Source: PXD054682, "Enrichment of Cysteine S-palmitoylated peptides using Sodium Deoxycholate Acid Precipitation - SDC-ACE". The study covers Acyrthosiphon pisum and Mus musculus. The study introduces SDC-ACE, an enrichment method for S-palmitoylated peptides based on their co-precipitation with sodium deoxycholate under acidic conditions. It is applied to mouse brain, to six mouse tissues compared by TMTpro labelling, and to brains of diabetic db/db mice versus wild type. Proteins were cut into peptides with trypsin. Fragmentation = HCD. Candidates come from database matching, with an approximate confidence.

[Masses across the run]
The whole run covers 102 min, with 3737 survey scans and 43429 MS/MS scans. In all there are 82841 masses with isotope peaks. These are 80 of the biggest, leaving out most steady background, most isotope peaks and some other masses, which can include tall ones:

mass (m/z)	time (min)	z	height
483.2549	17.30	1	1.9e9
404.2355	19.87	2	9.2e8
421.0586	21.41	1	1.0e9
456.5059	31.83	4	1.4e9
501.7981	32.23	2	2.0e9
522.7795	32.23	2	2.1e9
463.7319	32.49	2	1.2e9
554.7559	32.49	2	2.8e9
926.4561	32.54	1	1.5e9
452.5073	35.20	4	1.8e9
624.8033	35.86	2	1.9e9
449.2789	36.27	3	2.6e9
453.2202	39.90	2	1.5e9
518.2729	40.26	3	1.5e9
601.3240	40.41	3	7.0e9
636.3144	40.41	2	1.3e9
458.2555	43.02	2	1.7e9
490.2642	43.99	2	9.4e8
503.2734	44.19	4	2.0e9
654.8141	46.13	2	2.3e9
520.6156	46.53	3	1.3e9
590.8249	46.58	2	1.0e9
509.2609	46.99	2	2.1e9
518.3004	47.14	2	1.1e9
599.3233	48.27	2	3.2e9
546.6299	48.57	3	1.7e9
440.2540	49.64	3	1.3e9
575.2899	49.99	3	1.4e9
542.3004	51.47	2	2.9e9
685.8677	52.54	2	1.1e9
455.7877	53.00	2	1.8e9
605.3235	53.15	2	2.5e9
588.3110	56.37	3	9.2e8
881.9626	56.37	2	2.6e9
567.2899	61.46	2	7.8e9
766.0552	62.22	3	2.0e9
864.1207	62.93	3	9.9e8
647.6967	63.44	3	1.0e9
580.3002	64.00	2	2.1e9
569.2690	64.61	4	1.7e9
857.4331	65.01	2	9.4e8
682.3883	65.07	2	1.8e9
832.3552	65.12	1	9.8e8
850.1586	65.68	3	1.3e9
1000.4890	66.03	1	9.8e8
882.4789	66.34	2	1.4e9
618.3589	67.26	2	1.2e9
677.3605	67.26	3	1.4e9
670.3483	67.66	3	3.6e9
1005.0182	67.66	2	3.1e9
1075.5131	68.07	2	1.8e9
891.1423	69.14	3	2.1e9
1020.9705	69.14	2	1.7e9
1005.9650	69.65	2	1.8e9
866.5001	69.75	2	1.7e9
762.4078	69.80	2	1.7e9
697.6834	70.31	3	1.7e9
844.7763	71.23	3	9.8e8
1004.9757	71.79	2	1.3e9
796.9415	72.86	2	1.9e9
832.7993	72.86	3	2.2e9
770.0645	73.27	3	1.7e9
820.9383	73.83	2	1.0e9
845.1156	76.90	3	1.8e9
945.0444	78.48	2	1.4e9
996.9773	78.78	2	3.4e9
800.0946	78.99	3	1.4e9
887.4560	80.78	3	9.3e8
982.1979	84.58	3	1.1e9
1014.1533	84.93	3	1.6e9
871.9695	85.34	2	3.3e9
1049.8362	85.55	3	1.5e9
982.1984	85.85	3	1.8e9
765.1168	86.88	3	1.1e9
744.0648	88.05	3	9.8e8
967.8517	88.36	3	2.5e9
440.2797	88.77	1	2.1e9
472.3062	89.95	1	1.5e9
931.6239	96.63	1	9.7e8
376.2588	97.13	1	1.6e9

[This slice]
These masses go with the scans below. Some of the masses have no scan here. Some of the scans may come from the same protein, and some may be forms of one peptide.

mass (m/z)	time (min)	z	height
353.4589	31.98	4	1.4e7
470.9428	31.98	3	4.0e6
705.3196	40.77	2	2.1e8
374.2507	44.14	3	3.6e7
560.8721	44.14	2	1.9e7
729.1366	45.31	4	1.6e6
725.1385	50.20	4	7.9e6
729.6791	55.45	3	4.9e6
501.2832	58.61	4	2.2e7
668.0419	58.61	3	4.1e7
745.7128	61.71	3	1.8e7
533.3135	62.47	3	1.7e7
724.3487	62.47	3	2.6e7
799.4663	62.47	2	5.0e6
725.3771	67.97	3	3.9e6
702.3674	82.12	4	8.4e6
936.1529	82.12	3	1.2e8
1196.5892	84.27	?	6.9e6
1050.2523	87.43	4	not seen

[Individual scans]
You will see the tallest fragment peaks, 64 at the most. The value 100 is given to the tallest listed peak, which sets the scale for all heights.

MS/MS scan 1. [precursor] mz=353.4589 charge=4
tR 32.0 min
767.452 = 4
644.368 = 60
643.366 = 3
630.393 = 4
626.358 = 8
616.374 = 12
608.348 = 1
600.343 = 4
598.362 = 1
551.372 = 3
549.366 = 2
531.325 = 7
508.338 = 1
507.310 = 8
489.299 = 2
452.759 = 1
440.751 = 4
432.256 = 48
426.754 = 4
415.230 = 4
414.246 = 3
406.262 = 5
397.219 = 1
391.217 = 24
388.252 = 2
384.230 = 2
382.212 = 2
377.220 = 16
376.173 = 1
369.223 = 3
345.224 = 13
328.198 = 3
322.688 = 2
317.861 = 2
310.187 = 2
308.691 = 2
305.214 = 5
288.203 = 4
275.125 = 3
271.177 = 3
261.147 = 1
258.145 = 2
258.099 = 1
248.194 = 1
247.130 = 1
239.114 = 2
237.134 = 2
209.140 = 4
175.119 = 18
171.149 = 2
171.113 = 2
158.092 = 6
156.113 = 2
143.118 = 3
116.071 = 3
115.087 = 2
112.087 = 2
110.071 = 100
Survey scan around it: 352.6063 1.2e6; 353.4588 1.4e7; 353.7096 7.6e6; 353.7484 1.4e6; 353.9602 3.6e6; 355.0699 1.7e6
Match: (tmtpro)-TTHHVVSGLR 0.99
Source protein: Titin (Ttn, A2ASS6)
Assignments:
- y1, 175.12
- y2, 288.20
- y3, 345.22
- y4, 432.26
- y5, 531.33
- y6, 630.39
- y7, 767.45
- y7²⁺, 384.23
- y8²⁺, 452.76
- b1, 406.26
- b2, 507.31
- b3, 644.37
- b3²⁺, 322.69
- b4²⁺, 391.22
- b4³⁺, 261.15
- b5²⁺, 440.75
- y1-NH3, 158.09
- y2-NH3, 271.18
- y3-NH3, 328.20
- y4-H2O, 414.25
- y4-NH3, 415.23
- b2-H2O, 489.30
- b3-H2O, 626.36
- b4-H2O²⁺, 382.21
- a3, 616.37
- int GL-CO, 143.12
- int GL, 171.11
- int HV-CO, 209.14
- int HV, 237.13
- int TH, 239.11
- int HH-CO, 247.13
- int SGL, 258.15
- int HH, 275.13
- int THH, 376.17
- H immonium, 110.07
- R-NH3 immonium, 112.09
- whole tag, 305.21

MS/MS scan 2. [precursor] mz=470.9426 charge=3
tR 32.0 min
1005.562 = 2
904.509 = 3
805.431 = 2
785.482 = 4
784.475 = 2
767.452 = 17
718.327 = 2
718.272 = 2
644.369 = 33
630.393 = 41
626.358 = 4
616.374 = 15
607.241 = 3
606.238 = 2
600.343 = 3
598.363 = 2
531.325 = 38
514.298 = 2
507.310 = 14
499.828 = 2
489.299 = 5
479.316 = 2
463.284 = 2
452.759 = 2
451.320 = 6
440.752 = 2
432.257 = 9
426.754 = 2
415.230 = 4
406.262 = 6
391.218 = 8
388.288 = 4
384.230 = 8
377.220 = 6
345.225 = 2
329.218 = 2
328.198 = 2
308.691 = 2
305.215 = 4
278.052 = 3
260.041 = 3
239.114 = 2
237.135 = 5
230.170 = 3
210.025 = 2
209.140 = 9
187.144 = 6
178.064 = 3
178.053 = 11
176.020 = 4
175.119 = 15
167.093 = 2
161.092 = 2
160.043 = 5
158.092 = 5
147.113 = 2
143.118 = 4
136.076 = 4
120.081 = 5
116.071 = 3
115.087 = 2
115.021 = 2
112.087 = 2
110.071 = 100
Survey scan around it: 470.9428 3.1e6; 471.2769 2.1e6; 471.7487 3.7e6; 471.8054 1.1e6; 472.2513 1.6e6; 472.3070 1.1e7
Same neutral mass as scan 1, in a different charge state and at about the same time. Recurring here: that scan's y1, y3, y4, y5, y6, y7, y7²⁺ and y8²⁺.
Match: (tmtpro)-TTHHVVSGLR 0.99
Source protein: Titin (Ttn, A2ASS6)
Assignments:
- y1, 175.12
- y3, 345.23
- y4, 432.26
- y5, 531.33
- y6, 630.39
- y7, 767.45
- y7²⁺, 384.23
- y8, 904.51
- y8²⁺, 452.76
- y9, 1005.56
- b1, 406.26
- b2, 507.31
- b3, 644.37
- b4²⁺, 391.22
- b5²⁺, 440.75
- y1-NH3, 158.09
- y3-NH3, 328.20
- y4-NH3, 415.23
- y5-NH3, 514.30
- b2-H2O, 489.30
- b3-H2O, 626.36
- a2, 479.32
- a3, 616.37
- int HV-CO, 209.14
- int HV, 237.14
- int TH, 239.11
- H immonium, 110.07
- R-NH3 immonium, 112.09
- whole tag, 305.22

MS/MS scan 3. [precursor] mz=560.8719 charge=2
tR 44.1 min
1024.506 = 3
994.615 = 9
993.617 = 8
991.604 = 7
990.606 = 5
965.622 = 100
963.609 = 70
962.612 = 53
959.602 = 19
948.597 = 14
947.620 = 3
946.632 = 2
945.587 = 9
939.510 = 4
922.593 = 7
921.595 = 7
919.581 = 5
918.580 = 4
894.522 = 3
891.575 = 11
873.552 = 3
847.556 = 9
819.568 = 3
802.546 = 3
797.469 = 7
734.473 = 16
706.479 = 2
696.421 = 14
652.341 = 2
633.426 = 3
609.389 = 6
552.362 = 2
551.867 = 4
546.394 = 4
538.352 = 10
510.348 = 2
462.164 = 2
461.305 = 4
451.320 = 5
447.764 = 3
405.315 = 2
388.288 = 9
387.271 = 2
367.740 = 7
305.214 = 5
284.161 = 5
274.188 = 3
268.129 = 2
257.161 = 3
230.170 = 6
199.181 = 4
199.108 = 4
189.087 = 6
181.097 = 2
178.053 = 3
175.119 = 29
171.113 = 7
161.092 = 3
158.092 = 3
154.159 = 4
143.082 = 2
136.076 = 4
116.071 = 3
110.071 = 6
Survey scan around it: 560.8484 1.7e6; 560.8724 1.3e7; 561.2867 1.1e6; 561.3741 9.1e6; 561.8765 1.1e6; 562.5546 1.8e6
Match: TSIK(tmtpro)IVR 0.99
Source protein: Titin (Ttn, A2ASS6)
Assignments:
- y1, 175.12
- y2, 274.19
- y3, 387.27
- y4, 819.57
- y6²⁺, 510.35
- b2, 189.09
- b4, 734.47
- b4²⁺, 367.74
- b5, 847.56
- b6, 946.63
- y1-NH3, 158.09
- y2-NH3, 257.16
- y4-NH3, 802.55
- b3-H2O, 284.16
- a2, 161.09
- a4, 706.48
- parent-H2O²⁺, 551.87
- parent-NH3²⁺, 552.36
- whole tag, 305.21

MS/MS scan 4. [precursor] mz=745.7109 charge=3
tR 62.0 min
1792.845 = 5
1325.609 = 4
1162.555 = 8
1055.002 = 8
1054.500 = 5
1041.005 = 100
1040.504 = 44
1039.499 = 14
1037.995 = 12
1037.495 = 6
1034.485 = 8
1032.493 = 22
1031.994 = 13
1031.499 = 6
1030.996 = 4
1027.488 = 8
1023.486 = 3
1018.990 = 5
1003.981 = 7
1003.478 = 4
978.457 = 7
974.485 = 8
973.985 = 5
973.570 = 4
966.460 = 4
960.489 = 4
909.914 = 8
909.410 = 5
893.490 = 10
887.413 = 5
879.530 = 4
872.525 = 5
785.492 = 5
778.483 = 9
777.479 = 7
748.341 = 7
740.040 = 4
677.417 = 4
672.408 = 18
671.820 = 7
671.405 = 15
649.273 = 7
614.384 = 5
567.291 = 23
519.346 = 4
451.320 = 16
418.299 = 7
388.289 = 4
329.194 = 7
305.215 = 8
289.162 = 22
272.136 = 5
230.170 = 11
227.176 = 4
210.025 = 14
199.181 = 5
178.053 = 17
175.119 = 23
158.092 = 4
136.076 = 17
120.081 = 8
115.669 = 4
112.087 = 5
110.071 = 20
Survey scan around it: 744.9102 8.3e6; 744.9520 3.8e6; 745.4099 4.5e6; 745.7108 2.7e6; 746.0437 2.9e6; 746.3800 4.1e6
Match: (tmtpro)-LTTGSEYQFRVC(cam)AENR 0.99
Source protein: Titin (Ttn, A2ASS6)
Assignments:
- y1, 175.12
- y2, 289.16
- y5, 649.27
- y6, 748.34
- y10²⁺, 671.82
- y15²⁺, 909.41
- b1, 418.30
- b2, 519.35
- b4, 677.42
- b6, 893.49
- b14²⁺, 973.99
- y1-NH3, 158.09
- y2-NH3, 272.14
- y7-NH3, 887.41
- y8-NH3, 1034.49
- y10-NH3, 1325.61
- parent-NH3³⁺, 740.04
- R-NH3 immonium, 112.09
- F immonium, 120.08
- Y immonium, 136.08
- whole tag, 305.22
- y15²⁺ iso1, 909.91
- b14²⁺ iso1, 974.49

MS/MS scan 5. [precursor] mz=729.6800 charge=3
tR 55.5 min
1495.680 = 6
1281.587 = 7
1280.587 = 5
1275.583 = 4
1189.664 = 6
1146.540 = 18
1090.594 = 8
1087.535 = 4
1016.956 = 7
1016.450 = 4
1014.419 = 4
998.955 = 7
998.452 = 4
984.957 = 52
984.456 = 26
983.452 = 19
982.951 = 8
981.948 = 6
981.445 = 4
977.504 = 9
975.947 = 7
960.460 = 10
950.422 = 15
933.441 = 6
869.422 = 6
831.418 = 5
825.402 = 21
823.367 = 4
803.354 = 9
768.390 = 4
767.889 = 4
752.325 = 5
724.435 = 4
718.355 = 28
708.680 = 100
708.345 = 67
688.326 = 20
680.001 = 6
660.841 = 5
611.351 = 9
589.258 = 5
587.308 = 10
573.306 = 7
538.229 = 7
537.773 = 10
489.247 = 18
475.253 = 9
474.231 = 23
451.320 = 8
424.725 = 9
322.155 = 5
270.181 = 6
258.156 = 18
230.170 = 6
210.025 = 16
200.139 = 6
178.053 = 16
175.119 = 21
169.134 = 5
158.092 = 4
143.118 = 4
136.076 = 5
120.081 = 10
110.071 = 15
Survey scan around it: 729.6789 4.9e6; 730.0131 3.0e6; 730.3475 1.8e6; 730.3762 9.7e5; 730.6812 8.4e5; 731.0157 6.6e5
Match: (tmtpro)-EREEEPVFDVDSEM(ox)R 0.99
Source protein: Titin (Ttn, A2ASS6)
Assignments:
- y1, 175.12
- y2, 322.16
- y4, 538.23
- y6, 752.33
- y8, 1014.42
- b4²⁺, 424.73
- b5²⁺, 489.25
- b6²⁺, 537.77
- b7²⁺, 587.31
- b8²⁺, 660.84
- b9²⁺, 718.36
- b10²⁺, 767.89
- b11²⁺, 825.40
- b13²⁺, 933.44
- y1-NH3, 158.09
- y2-CH4SO, 258.16
- y4-CH4SO, 474.23
- y5-CH4SO, 589.26
- y6-CH4SO, 688.33
- y7-CH4SO, 803.35
- y8-CH4SO, 950.42
- y10-CH4SO, 1146.54
- y11-CH4SO, 1275.58
- b4-NH3, 831.42
- b5-NH3, 960.46
- b14-NH3²⁺, 998.45
- parent-CH4SO³⁺, 708.35
- F immonium, 120.08
- parent-CH4SO³⁺ iso1, 708.68
- b10²⁺ iso1, 768.39
- b14-NH3²⁺ iso1, 998.96

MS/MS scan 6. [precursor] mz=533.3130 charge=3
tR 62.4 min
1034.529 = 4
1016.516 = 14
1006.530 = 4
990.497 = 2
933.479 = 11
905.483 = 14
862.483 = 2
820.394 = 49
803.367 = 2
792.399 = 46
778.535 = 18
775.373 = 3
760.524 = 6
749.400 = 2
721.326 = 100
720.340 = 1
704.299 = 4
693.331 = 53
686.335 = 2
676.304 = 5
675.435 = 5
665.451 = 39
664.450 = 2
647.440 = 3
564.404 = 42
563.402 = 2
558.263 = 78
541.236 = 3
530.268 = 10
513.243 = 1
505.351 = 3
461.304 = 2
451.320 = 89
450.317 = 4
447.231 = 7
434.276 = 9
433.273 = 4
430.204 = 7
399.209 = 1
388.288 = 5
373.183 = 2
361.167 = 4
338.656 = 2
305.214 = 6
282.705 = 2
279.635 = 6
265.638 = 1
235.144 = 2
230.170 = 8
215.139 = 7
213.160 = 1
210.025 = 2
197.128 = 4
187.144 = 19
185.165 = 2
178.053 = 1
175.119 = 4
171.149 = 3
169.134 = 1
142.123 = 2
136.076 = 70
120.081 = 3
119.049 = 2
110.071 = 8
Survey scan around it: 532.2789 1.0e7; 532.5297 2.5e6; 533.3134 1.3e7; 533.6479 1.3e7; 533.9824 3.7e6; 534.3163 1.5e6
Match: RDTGQYVLTLK(tmtpro) 0.99
Source protein: Titin (Ttn, A2ASS6)
Assignments:
- y1, 451.32
- y2, 564.40
- y2²⁺, 282.71
- y3, 665.45
- y4, 778.54
- b3, 373.18
- b4, 430.20
- b5, 558.26
- b5²⁺, 279.64
- b6, 721.33
- b6²⁺, 361.17
- b7, 820.39
- b8, 933.48
- b9, 1034.53
- y3-H2O, 647.44
- y4-H2O, 760.52
- b5-NH3, 541.24
- b6-NH3, 704.30
- b7-NH3, 803.37
- b9-H2O, 1016.52
- a5, 530.27
- a6, 693.33
- a7, 792.40
- a8, 905.48
- a9, 1006.53
- int VL-CO, 185.17
- int LT-CO, 187.14
- int LT-H2O, 197.13
- int VL, 213.16
- int LT, 215.14
- Y immonium, 136.08
- whole tag, 305.21

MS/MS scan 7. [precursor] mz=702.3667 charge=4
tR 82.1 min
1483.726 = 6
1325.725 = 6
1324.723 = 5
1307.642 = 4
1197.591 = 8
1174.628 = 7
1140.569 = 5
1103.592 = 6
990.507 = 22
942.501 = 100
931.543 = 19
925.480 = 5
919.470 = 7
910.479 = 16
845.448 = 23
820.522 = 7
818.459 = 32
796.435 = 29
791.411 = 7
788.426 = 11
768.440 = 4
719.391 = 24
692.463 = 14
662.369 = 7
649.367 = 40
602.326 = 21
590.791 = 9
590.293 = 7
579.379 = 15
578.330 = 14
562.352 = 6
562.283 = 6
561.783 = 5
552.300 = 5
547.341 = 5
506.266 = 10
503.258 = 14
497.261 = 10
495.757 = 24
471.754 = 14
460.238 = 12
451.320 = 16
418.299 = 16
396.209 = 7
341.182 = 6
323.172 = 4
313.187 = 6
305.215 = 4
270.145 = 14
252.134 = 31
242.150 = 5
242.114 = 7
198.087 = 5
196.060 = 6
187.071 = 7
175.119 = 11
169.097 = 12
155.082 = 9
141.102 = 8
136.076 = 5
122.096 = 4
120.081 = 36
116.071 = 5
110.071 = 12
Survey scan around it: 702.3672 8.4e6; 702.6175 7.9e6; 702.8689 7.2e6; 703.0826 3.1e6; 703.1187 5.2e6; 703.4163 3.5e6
Match: (tmtpro)-IC(cam)AFNTEGVGEPATIPGSVVAQER 0.99
Source protein: Titin (Ttn, A2ASS6)
Assignments:
- y1, 175.12
- y4, 503.26
- y4²⁺, 252.13
- y5, 602.33
- y7, 788.43
- y8, 845.45
- y9, 942.50
- y9²⁺, 471.75
- y13, 1324.72
- b1, 418.30
- b2, 578.33
- b3, 649.37
- b4, 796.44
- b5, 910.48
- b7, 1140.57
- b8, 1197.59
- y9-NH3, 925.48
- a4, 768.44
- int PA-CO, 141.10
- int PG, 155.08
- int PA, 169.10
- int EG, 187.07
- int PGS, 242.11
- int PAT, 270.15
- int PGSV, 341.18
- F immonium, 120.08
- whole tag, 305.22
- y13 iso1, 1325.73
Another precursor seems to contribute: (tmtpro)-IEDEQALALQLQK(tmtpro), 3+, precursor 703.08. Ions: y1 451.32, b2 547.34, y2 579.38, b3 662.37, y3 692.46, b4 791.41, y4 820.52, b5 919.47, b6 990.51, b7 1103.59, b8 1174.63

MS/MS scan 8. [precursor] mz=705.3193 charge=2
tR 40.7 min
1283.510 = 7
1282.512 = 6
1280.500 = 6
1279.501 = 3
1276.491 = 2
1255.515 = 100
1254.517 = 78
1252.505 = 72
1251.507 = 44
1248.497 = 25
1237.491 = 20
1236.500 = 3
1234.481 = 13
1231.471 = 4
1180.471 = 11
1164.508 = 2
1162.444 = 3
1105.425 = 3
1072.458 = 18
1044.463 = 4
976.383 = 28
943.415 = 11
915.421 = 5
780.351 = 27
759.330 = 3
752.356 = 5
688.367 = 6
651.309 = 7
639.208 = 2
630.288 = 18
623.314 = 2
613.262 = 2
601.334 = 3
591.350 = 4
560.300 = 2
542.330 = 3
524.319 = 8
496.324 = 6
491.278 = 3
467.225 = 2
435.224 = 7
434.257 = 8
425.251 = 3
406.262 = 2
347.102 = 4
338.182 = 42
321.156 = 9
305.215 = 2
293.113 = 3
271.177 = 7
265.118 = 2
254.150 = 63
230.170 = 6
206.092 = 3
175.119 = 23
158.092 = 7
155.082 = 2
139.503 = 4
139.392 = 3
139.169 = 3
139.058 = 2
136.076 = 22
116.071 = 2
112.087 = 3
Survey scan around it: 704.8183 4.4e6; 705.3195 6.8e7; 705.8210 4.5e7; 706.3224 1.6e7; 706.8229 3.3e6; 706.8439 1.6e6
Match: (tmtpro)-EGC(cam)EYEYR 0.99
Source protein: Titin (Ttn, A2ASS6)
Assignments:
- y1, 175.12
- y2, 338.18
- y3, 467.23
- y4, 630.29
- y5, 759.33
- y7, 976.38
- b1, 434.26
- b2, 491.28
- b3, 651.31
- b4, 780.35
- b5, 943.42
- b6, 1072.46
- y1-NH3, 158.09
- y2-NH3, 321.16
- y4-NH3, 613.26
- a1, 406.26
- a3, 623.31
- a4, 752.36
- a5, 915.42
- a6, 1044.46
- int GC(cam)E, 347.10
- R-NH3 immonium, 112.09
- Y immonium, 136.08
- whole tag, 305.22

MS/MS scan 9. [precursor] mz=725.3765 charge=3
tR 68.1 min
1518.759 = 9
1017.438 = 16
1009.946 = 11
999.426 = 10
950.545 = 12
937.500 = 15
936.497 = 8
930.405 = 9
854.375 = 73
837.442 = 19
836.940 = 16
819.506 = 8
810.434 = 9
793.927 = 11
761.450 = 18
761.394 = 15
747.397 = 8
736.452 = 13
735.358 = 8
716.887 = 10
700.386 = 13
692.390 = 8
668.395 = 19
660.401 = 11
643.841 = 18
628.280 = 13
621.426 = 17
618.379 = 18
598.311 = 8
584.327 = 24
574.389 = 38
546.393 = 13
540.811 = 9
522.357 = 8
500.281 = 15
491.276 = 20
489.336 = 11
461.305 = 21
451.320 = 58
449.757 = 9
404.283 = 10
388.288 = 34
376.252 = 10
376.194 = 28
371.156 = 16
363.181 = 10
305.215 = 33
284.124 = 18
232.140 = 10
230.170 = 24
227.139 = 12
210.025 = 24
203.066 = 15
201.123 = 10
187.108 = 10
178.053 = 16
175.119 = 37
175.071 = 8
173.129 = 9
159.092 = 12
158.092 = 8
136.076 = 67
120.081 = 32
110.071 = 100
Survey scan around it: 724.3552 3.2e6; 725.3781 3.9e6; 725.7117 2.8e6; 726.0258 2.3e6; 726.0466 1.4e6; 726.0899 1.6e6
Match: DSVSLSWLK(tmtpro)PEHDGGSR 0.99
Source protein: Titin (Ttn, A2ASS6)
Assignments:
- y1, 175.12
- y4, 376.19
- y6, 628.28
- y8, 854.38
- y9²⁺, 643.84
- y10²⁺, 700.39
- y12²⁺, 836.94
- b2, 203.07
- y1-NH3, 158.09
- b3-H2O, 284.12
- b4-H2O, 371.16
- a2, 175.07
- int SWLK(tmtpro), 819.51
- H immonium, 110.07
- W immonium, 159.09
- whole tag, 305.22
- y12²⁺ iso1, 837.44

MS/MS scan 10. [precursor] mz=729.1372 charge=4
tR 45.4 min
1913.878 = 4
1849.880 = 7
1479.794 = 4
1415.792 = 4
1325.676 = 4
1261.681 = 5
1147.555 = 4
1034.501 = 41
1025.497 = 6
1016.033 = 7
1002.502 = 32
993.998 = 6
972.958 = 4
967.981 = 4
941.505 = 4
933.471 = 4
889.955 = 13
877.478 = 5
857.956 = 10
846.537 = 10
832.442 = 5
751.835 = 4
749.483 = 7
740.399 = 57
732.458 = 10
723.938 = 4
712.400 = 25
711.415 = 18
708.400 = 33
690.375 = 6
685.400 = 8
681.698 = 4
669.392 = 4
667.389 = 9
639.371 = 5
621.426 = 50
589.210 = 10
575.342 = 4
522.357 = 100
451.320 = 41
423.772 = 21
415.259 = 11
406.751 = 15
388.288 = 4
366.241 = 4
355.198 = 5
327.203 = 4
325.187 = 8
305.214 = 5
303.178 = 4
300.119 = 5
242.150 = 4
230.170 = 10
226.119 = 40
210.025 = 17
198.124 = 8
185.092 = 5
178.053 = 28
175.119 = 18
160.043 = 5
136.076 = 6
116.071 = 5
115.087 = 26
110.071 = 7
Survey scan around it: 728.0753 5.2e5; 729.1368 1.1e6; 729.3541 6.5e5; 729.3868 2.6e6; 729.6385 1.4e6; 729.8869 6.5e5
Match: VRSLNK(tmtpro)M(ox)GASDPSDSSDPQVAK(tmtpro) 0.99
Source protein: Titin (Ttn, A2ASS6)
Assignments:
- y1, 451.32
- y2, 522.36
- y3, 621.43
- y4, 749.48
- y5, 846.54
- y5²⁺, 423.77
- b7²⁺, 575.34
- b9²⁺, 639.37
- b11, 1479.79
- b11²⁺, 740.40
- b13²⁺, 832.44
- b14²⁺, 889.96
- b15²⁺, 933.47
- b17²⁺, 1034.50
- y4-NH3, 732.46
- y5-NH3²⁺, 415.26
- b11-CH4SO, 1415.79
- b16-H2O²⁺, 967.98
- b17-H2O²⁺, 1025.50
- int PS, 185.09
- int PQ-CO, 198.12
- int PQ, 226.12
- int SDP, 300.12
- int PQV, 325.19
- int PSDSSD, 589.21
- int K(tmtpro)M(ox)GA, 708.40
- whole tag, 305.21

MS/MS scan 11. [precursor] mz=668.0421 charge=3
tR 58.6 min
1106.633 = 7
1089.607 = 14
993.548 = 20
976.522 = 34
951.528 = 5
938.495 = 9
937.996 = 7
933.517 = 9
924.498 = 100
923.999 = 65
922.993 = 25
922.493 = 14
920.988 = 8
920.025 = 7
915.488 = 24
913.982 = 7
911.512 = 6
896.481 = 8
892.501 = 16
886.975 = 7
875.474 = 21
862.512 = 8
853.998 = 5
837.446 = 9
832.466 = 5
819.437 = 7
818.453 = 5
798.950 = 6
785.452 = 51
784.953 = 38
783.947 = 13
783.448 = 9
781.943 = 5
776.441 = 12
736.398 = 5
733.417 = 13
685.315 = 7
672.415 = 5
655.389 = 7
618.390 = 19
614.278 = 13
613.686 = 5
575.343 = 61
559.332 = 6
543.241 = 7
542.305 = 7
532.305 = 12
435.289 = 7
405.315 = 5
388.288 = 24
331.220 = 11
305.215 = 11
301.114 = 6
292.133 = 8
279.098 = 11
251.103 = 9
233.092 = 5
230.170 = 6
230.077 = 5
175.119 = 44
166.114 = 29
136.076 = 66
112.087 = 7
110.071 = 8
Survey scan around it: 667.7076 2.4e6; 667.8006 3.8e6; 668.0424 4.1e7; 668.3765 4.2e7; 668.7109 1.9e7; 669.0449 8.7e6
Match: YDGGAK(tmtpro)ITGYIVERR 0.99
Source protein: Titin (Ttn, A2ASS6)
Assignments:
- y1, 175.12
- y2, 331.22
- y2²⁺, 166.11
- y4, 559.33
- y5, 672.42
- y7, 892.50
- y8, 993.55
- y9, 1106.63
- y13²⁺, 862.51
- y13³⁺, 575.34
- y14²⁺, 920.03
- y14³⁺, 613.69
- b2, 279.10
- b6, 896.48
- y4-NH3, 542.31
- y5-NH3, 655.39
- y6-NH3, 818.45
- y7-NH3, 875.47
- y8-NH3, 976.52
- y9-NH3, 1089.61
- y13-NH3²⁺, 854.00
- y14-NH3²⁺, 911.51
- a2, 251.10
- int DGG, 230.08
- int DGGA, 301.11
- int GGAK(tmtpro), 618.39
- R-NH3 immonium, 112.09
- Y immonium, 136.08
- whole tag, 305.22

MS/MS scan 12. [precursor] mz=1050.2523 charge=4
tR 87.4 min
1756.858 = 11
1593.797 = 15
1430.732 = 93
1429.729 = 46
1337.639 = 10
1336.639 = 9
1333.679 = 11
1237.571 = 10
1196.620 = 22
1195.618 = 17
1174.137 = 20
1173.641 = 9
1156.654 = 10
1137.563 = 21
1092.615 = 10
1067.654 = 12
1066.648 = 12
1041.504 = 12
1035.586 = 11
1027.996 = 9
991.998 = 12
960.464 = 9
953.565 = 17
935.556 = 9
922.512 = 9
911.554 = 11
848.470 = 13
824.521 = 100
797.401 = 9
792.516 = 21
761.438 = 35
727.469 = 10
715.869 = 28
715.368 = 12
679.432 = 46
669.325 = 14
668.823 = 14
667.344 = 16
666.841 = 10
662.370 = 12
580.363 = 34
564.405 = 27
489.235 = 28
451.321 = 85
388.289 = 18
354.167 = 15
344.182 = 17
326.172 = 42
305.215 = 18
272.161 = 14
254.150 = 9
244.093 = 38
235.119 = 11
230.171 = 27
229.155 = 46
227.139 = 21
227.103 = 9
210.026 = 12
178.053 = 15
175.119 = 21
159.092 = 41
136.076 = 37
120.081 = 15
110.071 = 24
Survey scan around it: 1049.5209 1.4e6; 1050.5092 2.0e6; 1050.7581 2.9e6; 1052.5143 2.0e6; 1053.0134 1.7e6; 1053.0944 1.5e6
Match: (tmtpro)-IDEVSC(cam)DNVSISWN(deam)PPEYDGGC(cam)QISNYIVEK(tmtpro) picked at isotope +1 0.55; else (tmtpro)-IDEVSC(cam)DNVSISWNPPEYDGGC(cam)Q(deam)ISNYIVEK(tmtpro) picked at isotope +1 0.25; else (tmtpro)-IDEVSC(cam)DNVSISWNPPEYDGGC(cam)QISNYIVEK(tmtpro) picked at isotope +2 0.05
Source protein: Titin (Ttn, A2ASS6)
Assignments (first sequence):
- y1, 451.32
- y2, 580.36
- y3, 679.43
- y4, 792.52
- y7, 1156.65
- b3, 662.37
- b4, 761.44
- b5, 848.47
- b8, 1237.57
- b9, 1336.64
- Y immonium, 136.08
- W immonium, 159.09
- whole tag, 305.22
- b9 iso1, 1337.64

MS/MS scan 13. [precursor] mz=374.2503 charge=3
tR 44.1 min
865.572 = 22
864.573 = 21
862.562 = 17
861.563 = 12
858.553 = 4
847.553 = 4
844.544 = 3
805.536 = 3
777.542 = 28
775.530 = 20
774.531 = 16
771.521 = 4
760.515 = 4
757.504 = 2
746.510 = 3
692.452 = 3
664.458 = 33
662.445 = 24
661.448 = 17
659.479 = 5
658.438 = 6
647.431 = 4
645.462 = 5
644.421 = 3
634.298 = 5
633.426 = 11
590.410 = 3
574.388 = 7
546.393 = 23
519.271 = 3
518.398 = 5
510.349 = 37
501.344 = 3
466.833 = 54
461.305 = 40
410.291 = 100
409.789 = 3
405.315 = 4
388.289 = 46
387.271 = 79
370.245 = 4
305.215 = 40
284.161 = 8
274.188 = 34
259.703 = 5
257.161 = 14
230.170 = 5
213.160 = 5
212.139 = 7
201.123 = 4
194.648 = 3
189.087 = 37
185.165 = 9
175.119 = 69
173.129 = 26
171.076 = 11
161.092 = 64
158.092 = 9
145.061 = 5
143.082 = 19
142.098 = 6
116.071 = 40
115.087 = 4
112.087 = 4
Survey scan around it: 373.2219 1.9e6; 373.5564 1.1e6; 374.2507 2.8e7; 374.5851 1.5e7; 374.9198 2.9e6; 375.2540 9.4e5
Same neutral mass as scan 3, at another charge and at about the same time. The peaks in common include scan 3's b2, b5, y1, y2, y3 and y6²⁺.
Match: TSIK(tmtpro)IVR 0.99
Source protein: Titin (Ttn, A2ASS6)
Assignments:
- y1, 175.12
- y2, 274.19
- y3, 387.27
- y4²⁺, 410.29
- y5²⁺, 466.83
- y6²⁺, 510.35
- b2, 189.09
- b5, 847.55
- y1-NH3, 158.09
- y2-NH3, 257.16
- y3-NH3, 370.25
- y6-H2O²⁺, 501.34
- b2-H2O, 171.08
- b3-H2O, 284.16
- a2, 161.09
- int SI-CO, 173.13
- int IV-CO, 185.17
- int SI, 201.12
- int IV, 213.16
- int IK(tmtpro)-CO, 518.40
- int IK(tmtpro), 546.39
- int SIK(tmtpro), 633.43
- int K(tmtpro)IV, 645.46
- int IK(tmtpro)I, 659.48
- int SIK(tmtpro)I, 746.51
- R-NH3 immonium, 112.09
- whole tag, 305.22

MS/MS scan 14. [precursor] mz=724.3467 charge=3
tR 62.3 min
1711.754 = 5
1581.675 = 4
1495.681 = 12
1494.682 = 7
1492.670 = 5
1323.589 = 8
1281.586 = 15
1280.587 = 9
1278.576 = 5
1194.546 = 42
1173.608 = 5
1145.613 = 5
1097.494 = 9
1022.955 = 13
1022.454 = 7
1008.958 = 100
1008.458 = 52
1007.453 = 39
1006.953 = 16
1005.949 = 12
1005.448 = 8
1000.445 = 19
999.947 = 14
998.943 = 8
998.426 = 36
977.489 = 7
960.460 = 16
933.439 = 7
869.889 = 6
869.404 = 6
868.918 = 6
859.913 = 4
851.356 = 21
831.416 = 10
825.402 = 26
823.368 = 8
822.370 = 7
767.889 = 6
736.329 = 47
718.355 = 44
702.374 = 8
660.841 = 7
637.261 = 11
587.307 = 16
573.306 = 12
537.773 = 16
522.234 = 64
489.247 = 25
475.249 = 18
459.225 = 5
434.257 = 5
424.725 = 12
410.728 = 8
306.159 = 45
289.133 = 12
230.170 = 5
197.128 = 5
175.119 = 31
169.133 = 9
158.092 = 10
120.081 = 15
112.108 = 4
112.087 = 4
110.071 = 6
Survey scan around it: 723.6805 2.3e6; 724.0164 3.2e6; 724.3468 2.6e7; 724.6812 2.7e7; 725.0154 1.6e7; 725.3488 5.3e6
Compared with scan 5, the neutral mass is about 16.00 Da lighter. The peaks in common include scan 5's b6²⁺, b7²⁺, b8²⁺, b9²⁺, b10²⁺, b11²⁺, b13²⁺ and y1. Shifted by that mass: scan 5's y2 to 306.16, y4 to 522.23, y6 to 736.33, y8 to 998.43.
Match: (tmtpro)-EREEEPVFDVDSEMR 0.99
Source protein: Titin (Ttn, A2ASS6)
Assignments:
- y1, 175.12
- y2, 306.16
- y4, 522.23
- y5, 637.26
- y6, 736.33
- y7, 851.36
- y8, 998.43
- y9, 1097.49
- y10, 1194.55
- y11, 1323.59
- y13, 1581.68
- b1, 434.26
- b4²⁺, 424.73
- b5, 977.49
- b5²⁺, 489.25
- b6²⁺, 537.77
- b7, 1173.61
- b7²⁺, 587.31
- b8²⁺, 660.84
- b9²⁺, 718.36
- b10²⁺, 767.89
- b11²⁺, 825.40
- b12²⁺, 868.92
- b13²⁺, 933.44
- y1-NH3, 158.09
- y2-NH3, 289.13
- b3-NH3, 702.37
- b4-NH3, 831.42
- b5-NH3, 960.46
- b12-H2O²⁺, 859.91
- a7, 1145.61
- int PV-CO, 169.13
- int PV, 197.13
- int PVFD, 459.23
- R-NH3 immonium, 112.09
- F immonium, 120.08

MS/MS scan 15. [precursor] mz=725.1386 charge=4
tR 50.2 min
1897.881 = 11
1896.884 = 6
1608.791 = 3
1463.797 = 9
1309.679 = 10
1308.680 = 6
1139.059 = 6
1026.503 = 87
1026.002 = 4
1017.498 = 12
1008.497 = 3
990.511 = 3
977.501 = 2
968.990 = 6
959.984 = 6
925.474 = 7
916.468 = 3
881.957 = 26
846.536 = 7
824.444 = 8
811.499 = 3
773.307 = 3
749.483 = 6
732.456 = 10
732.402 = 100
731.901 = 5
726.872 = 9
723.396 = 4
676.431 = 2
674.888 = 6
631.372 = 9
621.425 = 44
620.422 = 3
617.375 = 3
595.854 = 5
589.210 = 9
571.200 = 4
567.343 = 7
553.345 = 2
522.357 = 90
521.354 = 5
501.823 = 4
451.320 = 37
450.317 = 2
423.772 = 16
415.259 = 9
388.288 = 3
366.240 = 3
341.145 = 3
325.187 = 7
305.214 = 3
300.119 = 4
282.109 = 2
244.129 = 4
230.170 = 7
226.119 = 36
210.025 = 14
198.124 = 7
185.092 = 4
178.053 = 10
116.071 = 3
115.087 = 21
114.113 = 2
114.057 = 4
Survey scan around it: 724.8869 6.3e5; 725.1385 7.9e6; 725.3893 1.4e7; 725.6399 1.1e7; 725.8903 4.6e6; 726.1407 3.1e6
Compared with scan 10, this peptide measures about 15.99 Da lighter. Recurring here: that scan's y1, y2, y3, y4, y5 and y5²⁺. Shifted by that mass, divided by the ion's charge: that scan's b7²⁺ to 567.34, b9²⁺ to 631.37, b11 to 1463.80, b11²⁺ to 732.40, b13²⁺ to 824.44.
Match: VRSLNK(tmtpro)MGASDPSDSSDPQVAK(tmtpro) 0.99
Source protein: Titin (Ttn, A2ASS6)
Assignments:
- y1, 451.32
- y2, 522.36
- y3, 621.43
- y4, 749.48
- y5, 846.54
- y5²⁺, 423.77
- b6²⁺, 501.82
- b7²⁺, 567.34
- b8²⁺, 595.85
- b9²⁺, 631.37
- b10²⁺, 674.89
- b11, 1463.80
- b11²⁺, 732.40
- b13²⁺, 824.44
- b14²⁺, 881.96
- b15²⁺, 925.47
- b16²⁺, 968.99
- b17²⁺, 1026.50
- b19²⁺, 1139.06
- y4-NH3, 732.46
- y5-NH3²⁺, 415.26
- b11-H2O²⁺, 723.40
- b15-H2O²⁺, 916.47
- b16-H2O²⁺, 959.98
- b17-H2O²⁺, 1017.50
- int PS, 185.09
- int PQ-CO, 198.12
- int PQ, 226.12
- int SDP-H2O, 282.11
- int SDP, 300.12
- int PQV, 325.19
- int DPQ, 341.15
- int PSDSSD, 589.21
- whole tag, 305.21

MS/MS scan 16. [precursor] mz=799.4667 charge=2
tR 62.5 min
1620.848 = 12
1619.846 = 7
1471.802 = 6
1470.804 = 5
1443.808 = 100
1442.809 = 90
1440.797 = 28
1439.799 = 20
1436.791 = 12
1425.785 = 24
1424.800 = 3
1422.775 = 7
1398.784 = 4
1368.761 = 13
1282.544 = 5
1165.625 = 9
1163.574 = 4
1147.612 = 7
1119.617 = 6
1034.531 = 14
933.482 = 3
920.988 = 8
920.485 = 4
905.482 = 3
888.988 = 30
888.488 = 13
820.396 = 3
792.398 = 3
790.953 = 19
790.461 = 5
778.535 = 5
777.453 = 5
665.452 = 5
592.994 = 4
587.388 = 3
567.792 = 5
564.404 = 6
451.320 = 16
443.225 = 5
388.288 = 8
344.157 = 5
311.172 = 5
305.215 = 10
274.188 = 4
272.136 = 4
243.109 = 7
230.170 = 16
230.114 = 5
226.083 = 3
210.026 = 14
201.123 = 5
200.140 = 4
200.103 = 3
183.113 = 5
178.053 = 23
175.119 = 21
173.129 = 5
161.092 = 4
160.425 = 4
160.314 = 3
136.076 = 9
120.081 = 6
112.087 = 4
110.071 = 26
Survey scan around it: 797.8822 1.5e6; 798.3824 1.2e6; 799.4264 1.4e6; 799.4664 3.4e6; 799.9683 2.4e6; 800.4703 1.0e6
The same neutral mass as scan 6, at another charge and at about the same time. Recurring here: that scan's b7, b8, b9, y1, y2, y3 and y4.
Match: RDTGQYVLTLK(tmtpro) 0.80
Source protein: Titin (Ttn, A2ASS6), if the peptide is right
Assignments:
- y1, 451.32
- y2, 564.40
- y3, 665.45
- y4, 778.54
- b2, 272.14
- b7, 820.40
- b8, 933.48
- b9, 1034.53
- b10, 1147.61
- y10-NH3, 1424.80
- a7, 792.40
- a8, 905.48
- a10, 1119.62
- parent-H2O²⁺, 790.46
- parent-NH3²⁺, 790.95
- R-NH3 immonium, 112.09
- Y immonium, 136.08
- whole tag, 305.22

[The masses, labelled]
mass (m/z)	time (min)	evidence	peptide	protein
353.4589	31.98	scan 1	(tmtpro)-TTHHVVSGLR	Ttn
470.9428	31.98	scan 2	(tmtpro)-TTHHVVSGLR	Ttn
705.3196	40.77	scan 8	(tmtpro)-EGC(cam)EYEYR	Ttn
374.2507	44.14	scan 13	TSIK(tmtpro)IVR	Ttn
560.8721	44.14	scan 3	TSIK(tmtpro)IVR	Ttn
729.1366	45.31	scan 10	VRSLNK(tmtpro)M(ox)GASDPSDSSDPQVAK(tmtpro)	Ttn
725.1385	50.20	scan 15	VRSLNK(tmtpro)MGASDPSDSSDPQVAK(tmtpro)	Ttn
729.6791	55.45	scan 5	(tmtpro)-EREEEPVFDVDSEM(ox)R	Ttn
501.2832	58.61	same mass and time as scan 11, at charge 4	YDGGAK(tmtpro)ITGYIVERR	Ttn
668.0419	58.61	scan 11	YDGGAK(tmtpro)ITGYIVERR	Ttn
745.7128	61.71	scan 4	(tmtpro)-LTTGSEYQFRVC(cam)AENR	Ttn
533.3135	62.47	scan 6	RDTGQYVLTLK(tmtpro)	Ttn
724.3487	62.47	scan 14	(tmtpro)-EREEEPVFDVDSEMR	Ttn
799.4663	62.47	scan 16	RDTGQYVLTLK(tmtpro) (uncertain)	Ttn, if the peptide is right
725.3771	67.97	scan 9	DSVSLSWLK(tmtpro)PEHDGGSR	Ttn
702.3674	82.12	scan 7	(tmtpro)-IC(cam)AFNTEGVGEPATIPGSVVAQER	Ttn
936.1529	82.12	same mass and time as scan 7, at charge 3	(tmtpro)-IC(cam)AFNTEGVGEPATIPGSVVAQER	Ttn
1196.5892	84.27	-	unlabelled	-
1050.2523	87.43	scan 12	(tmtpro)-IDEVSC(cam)DNVSISWN(deam)PPEYDGGC(cam)QISNYIVEK(tmtpro) picked at isotope +1 (uncertain)	Ttn

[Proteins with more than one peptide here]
- Scans 1, 2, 3, 4, 5, 6, 7, 8, 9, 10, 11, 12, 13, 14 and 15: 11 peptides of Titin (Ttn, A2ASS6). These scans cover residues 26867-26890, 27285-27315, 27333-27355, 27499-27513, 27644-27654, 27838-27845, 27946-27982, 28178-28194 and 28218-28227 of its 35213 residues. Scan 16 may belong here too.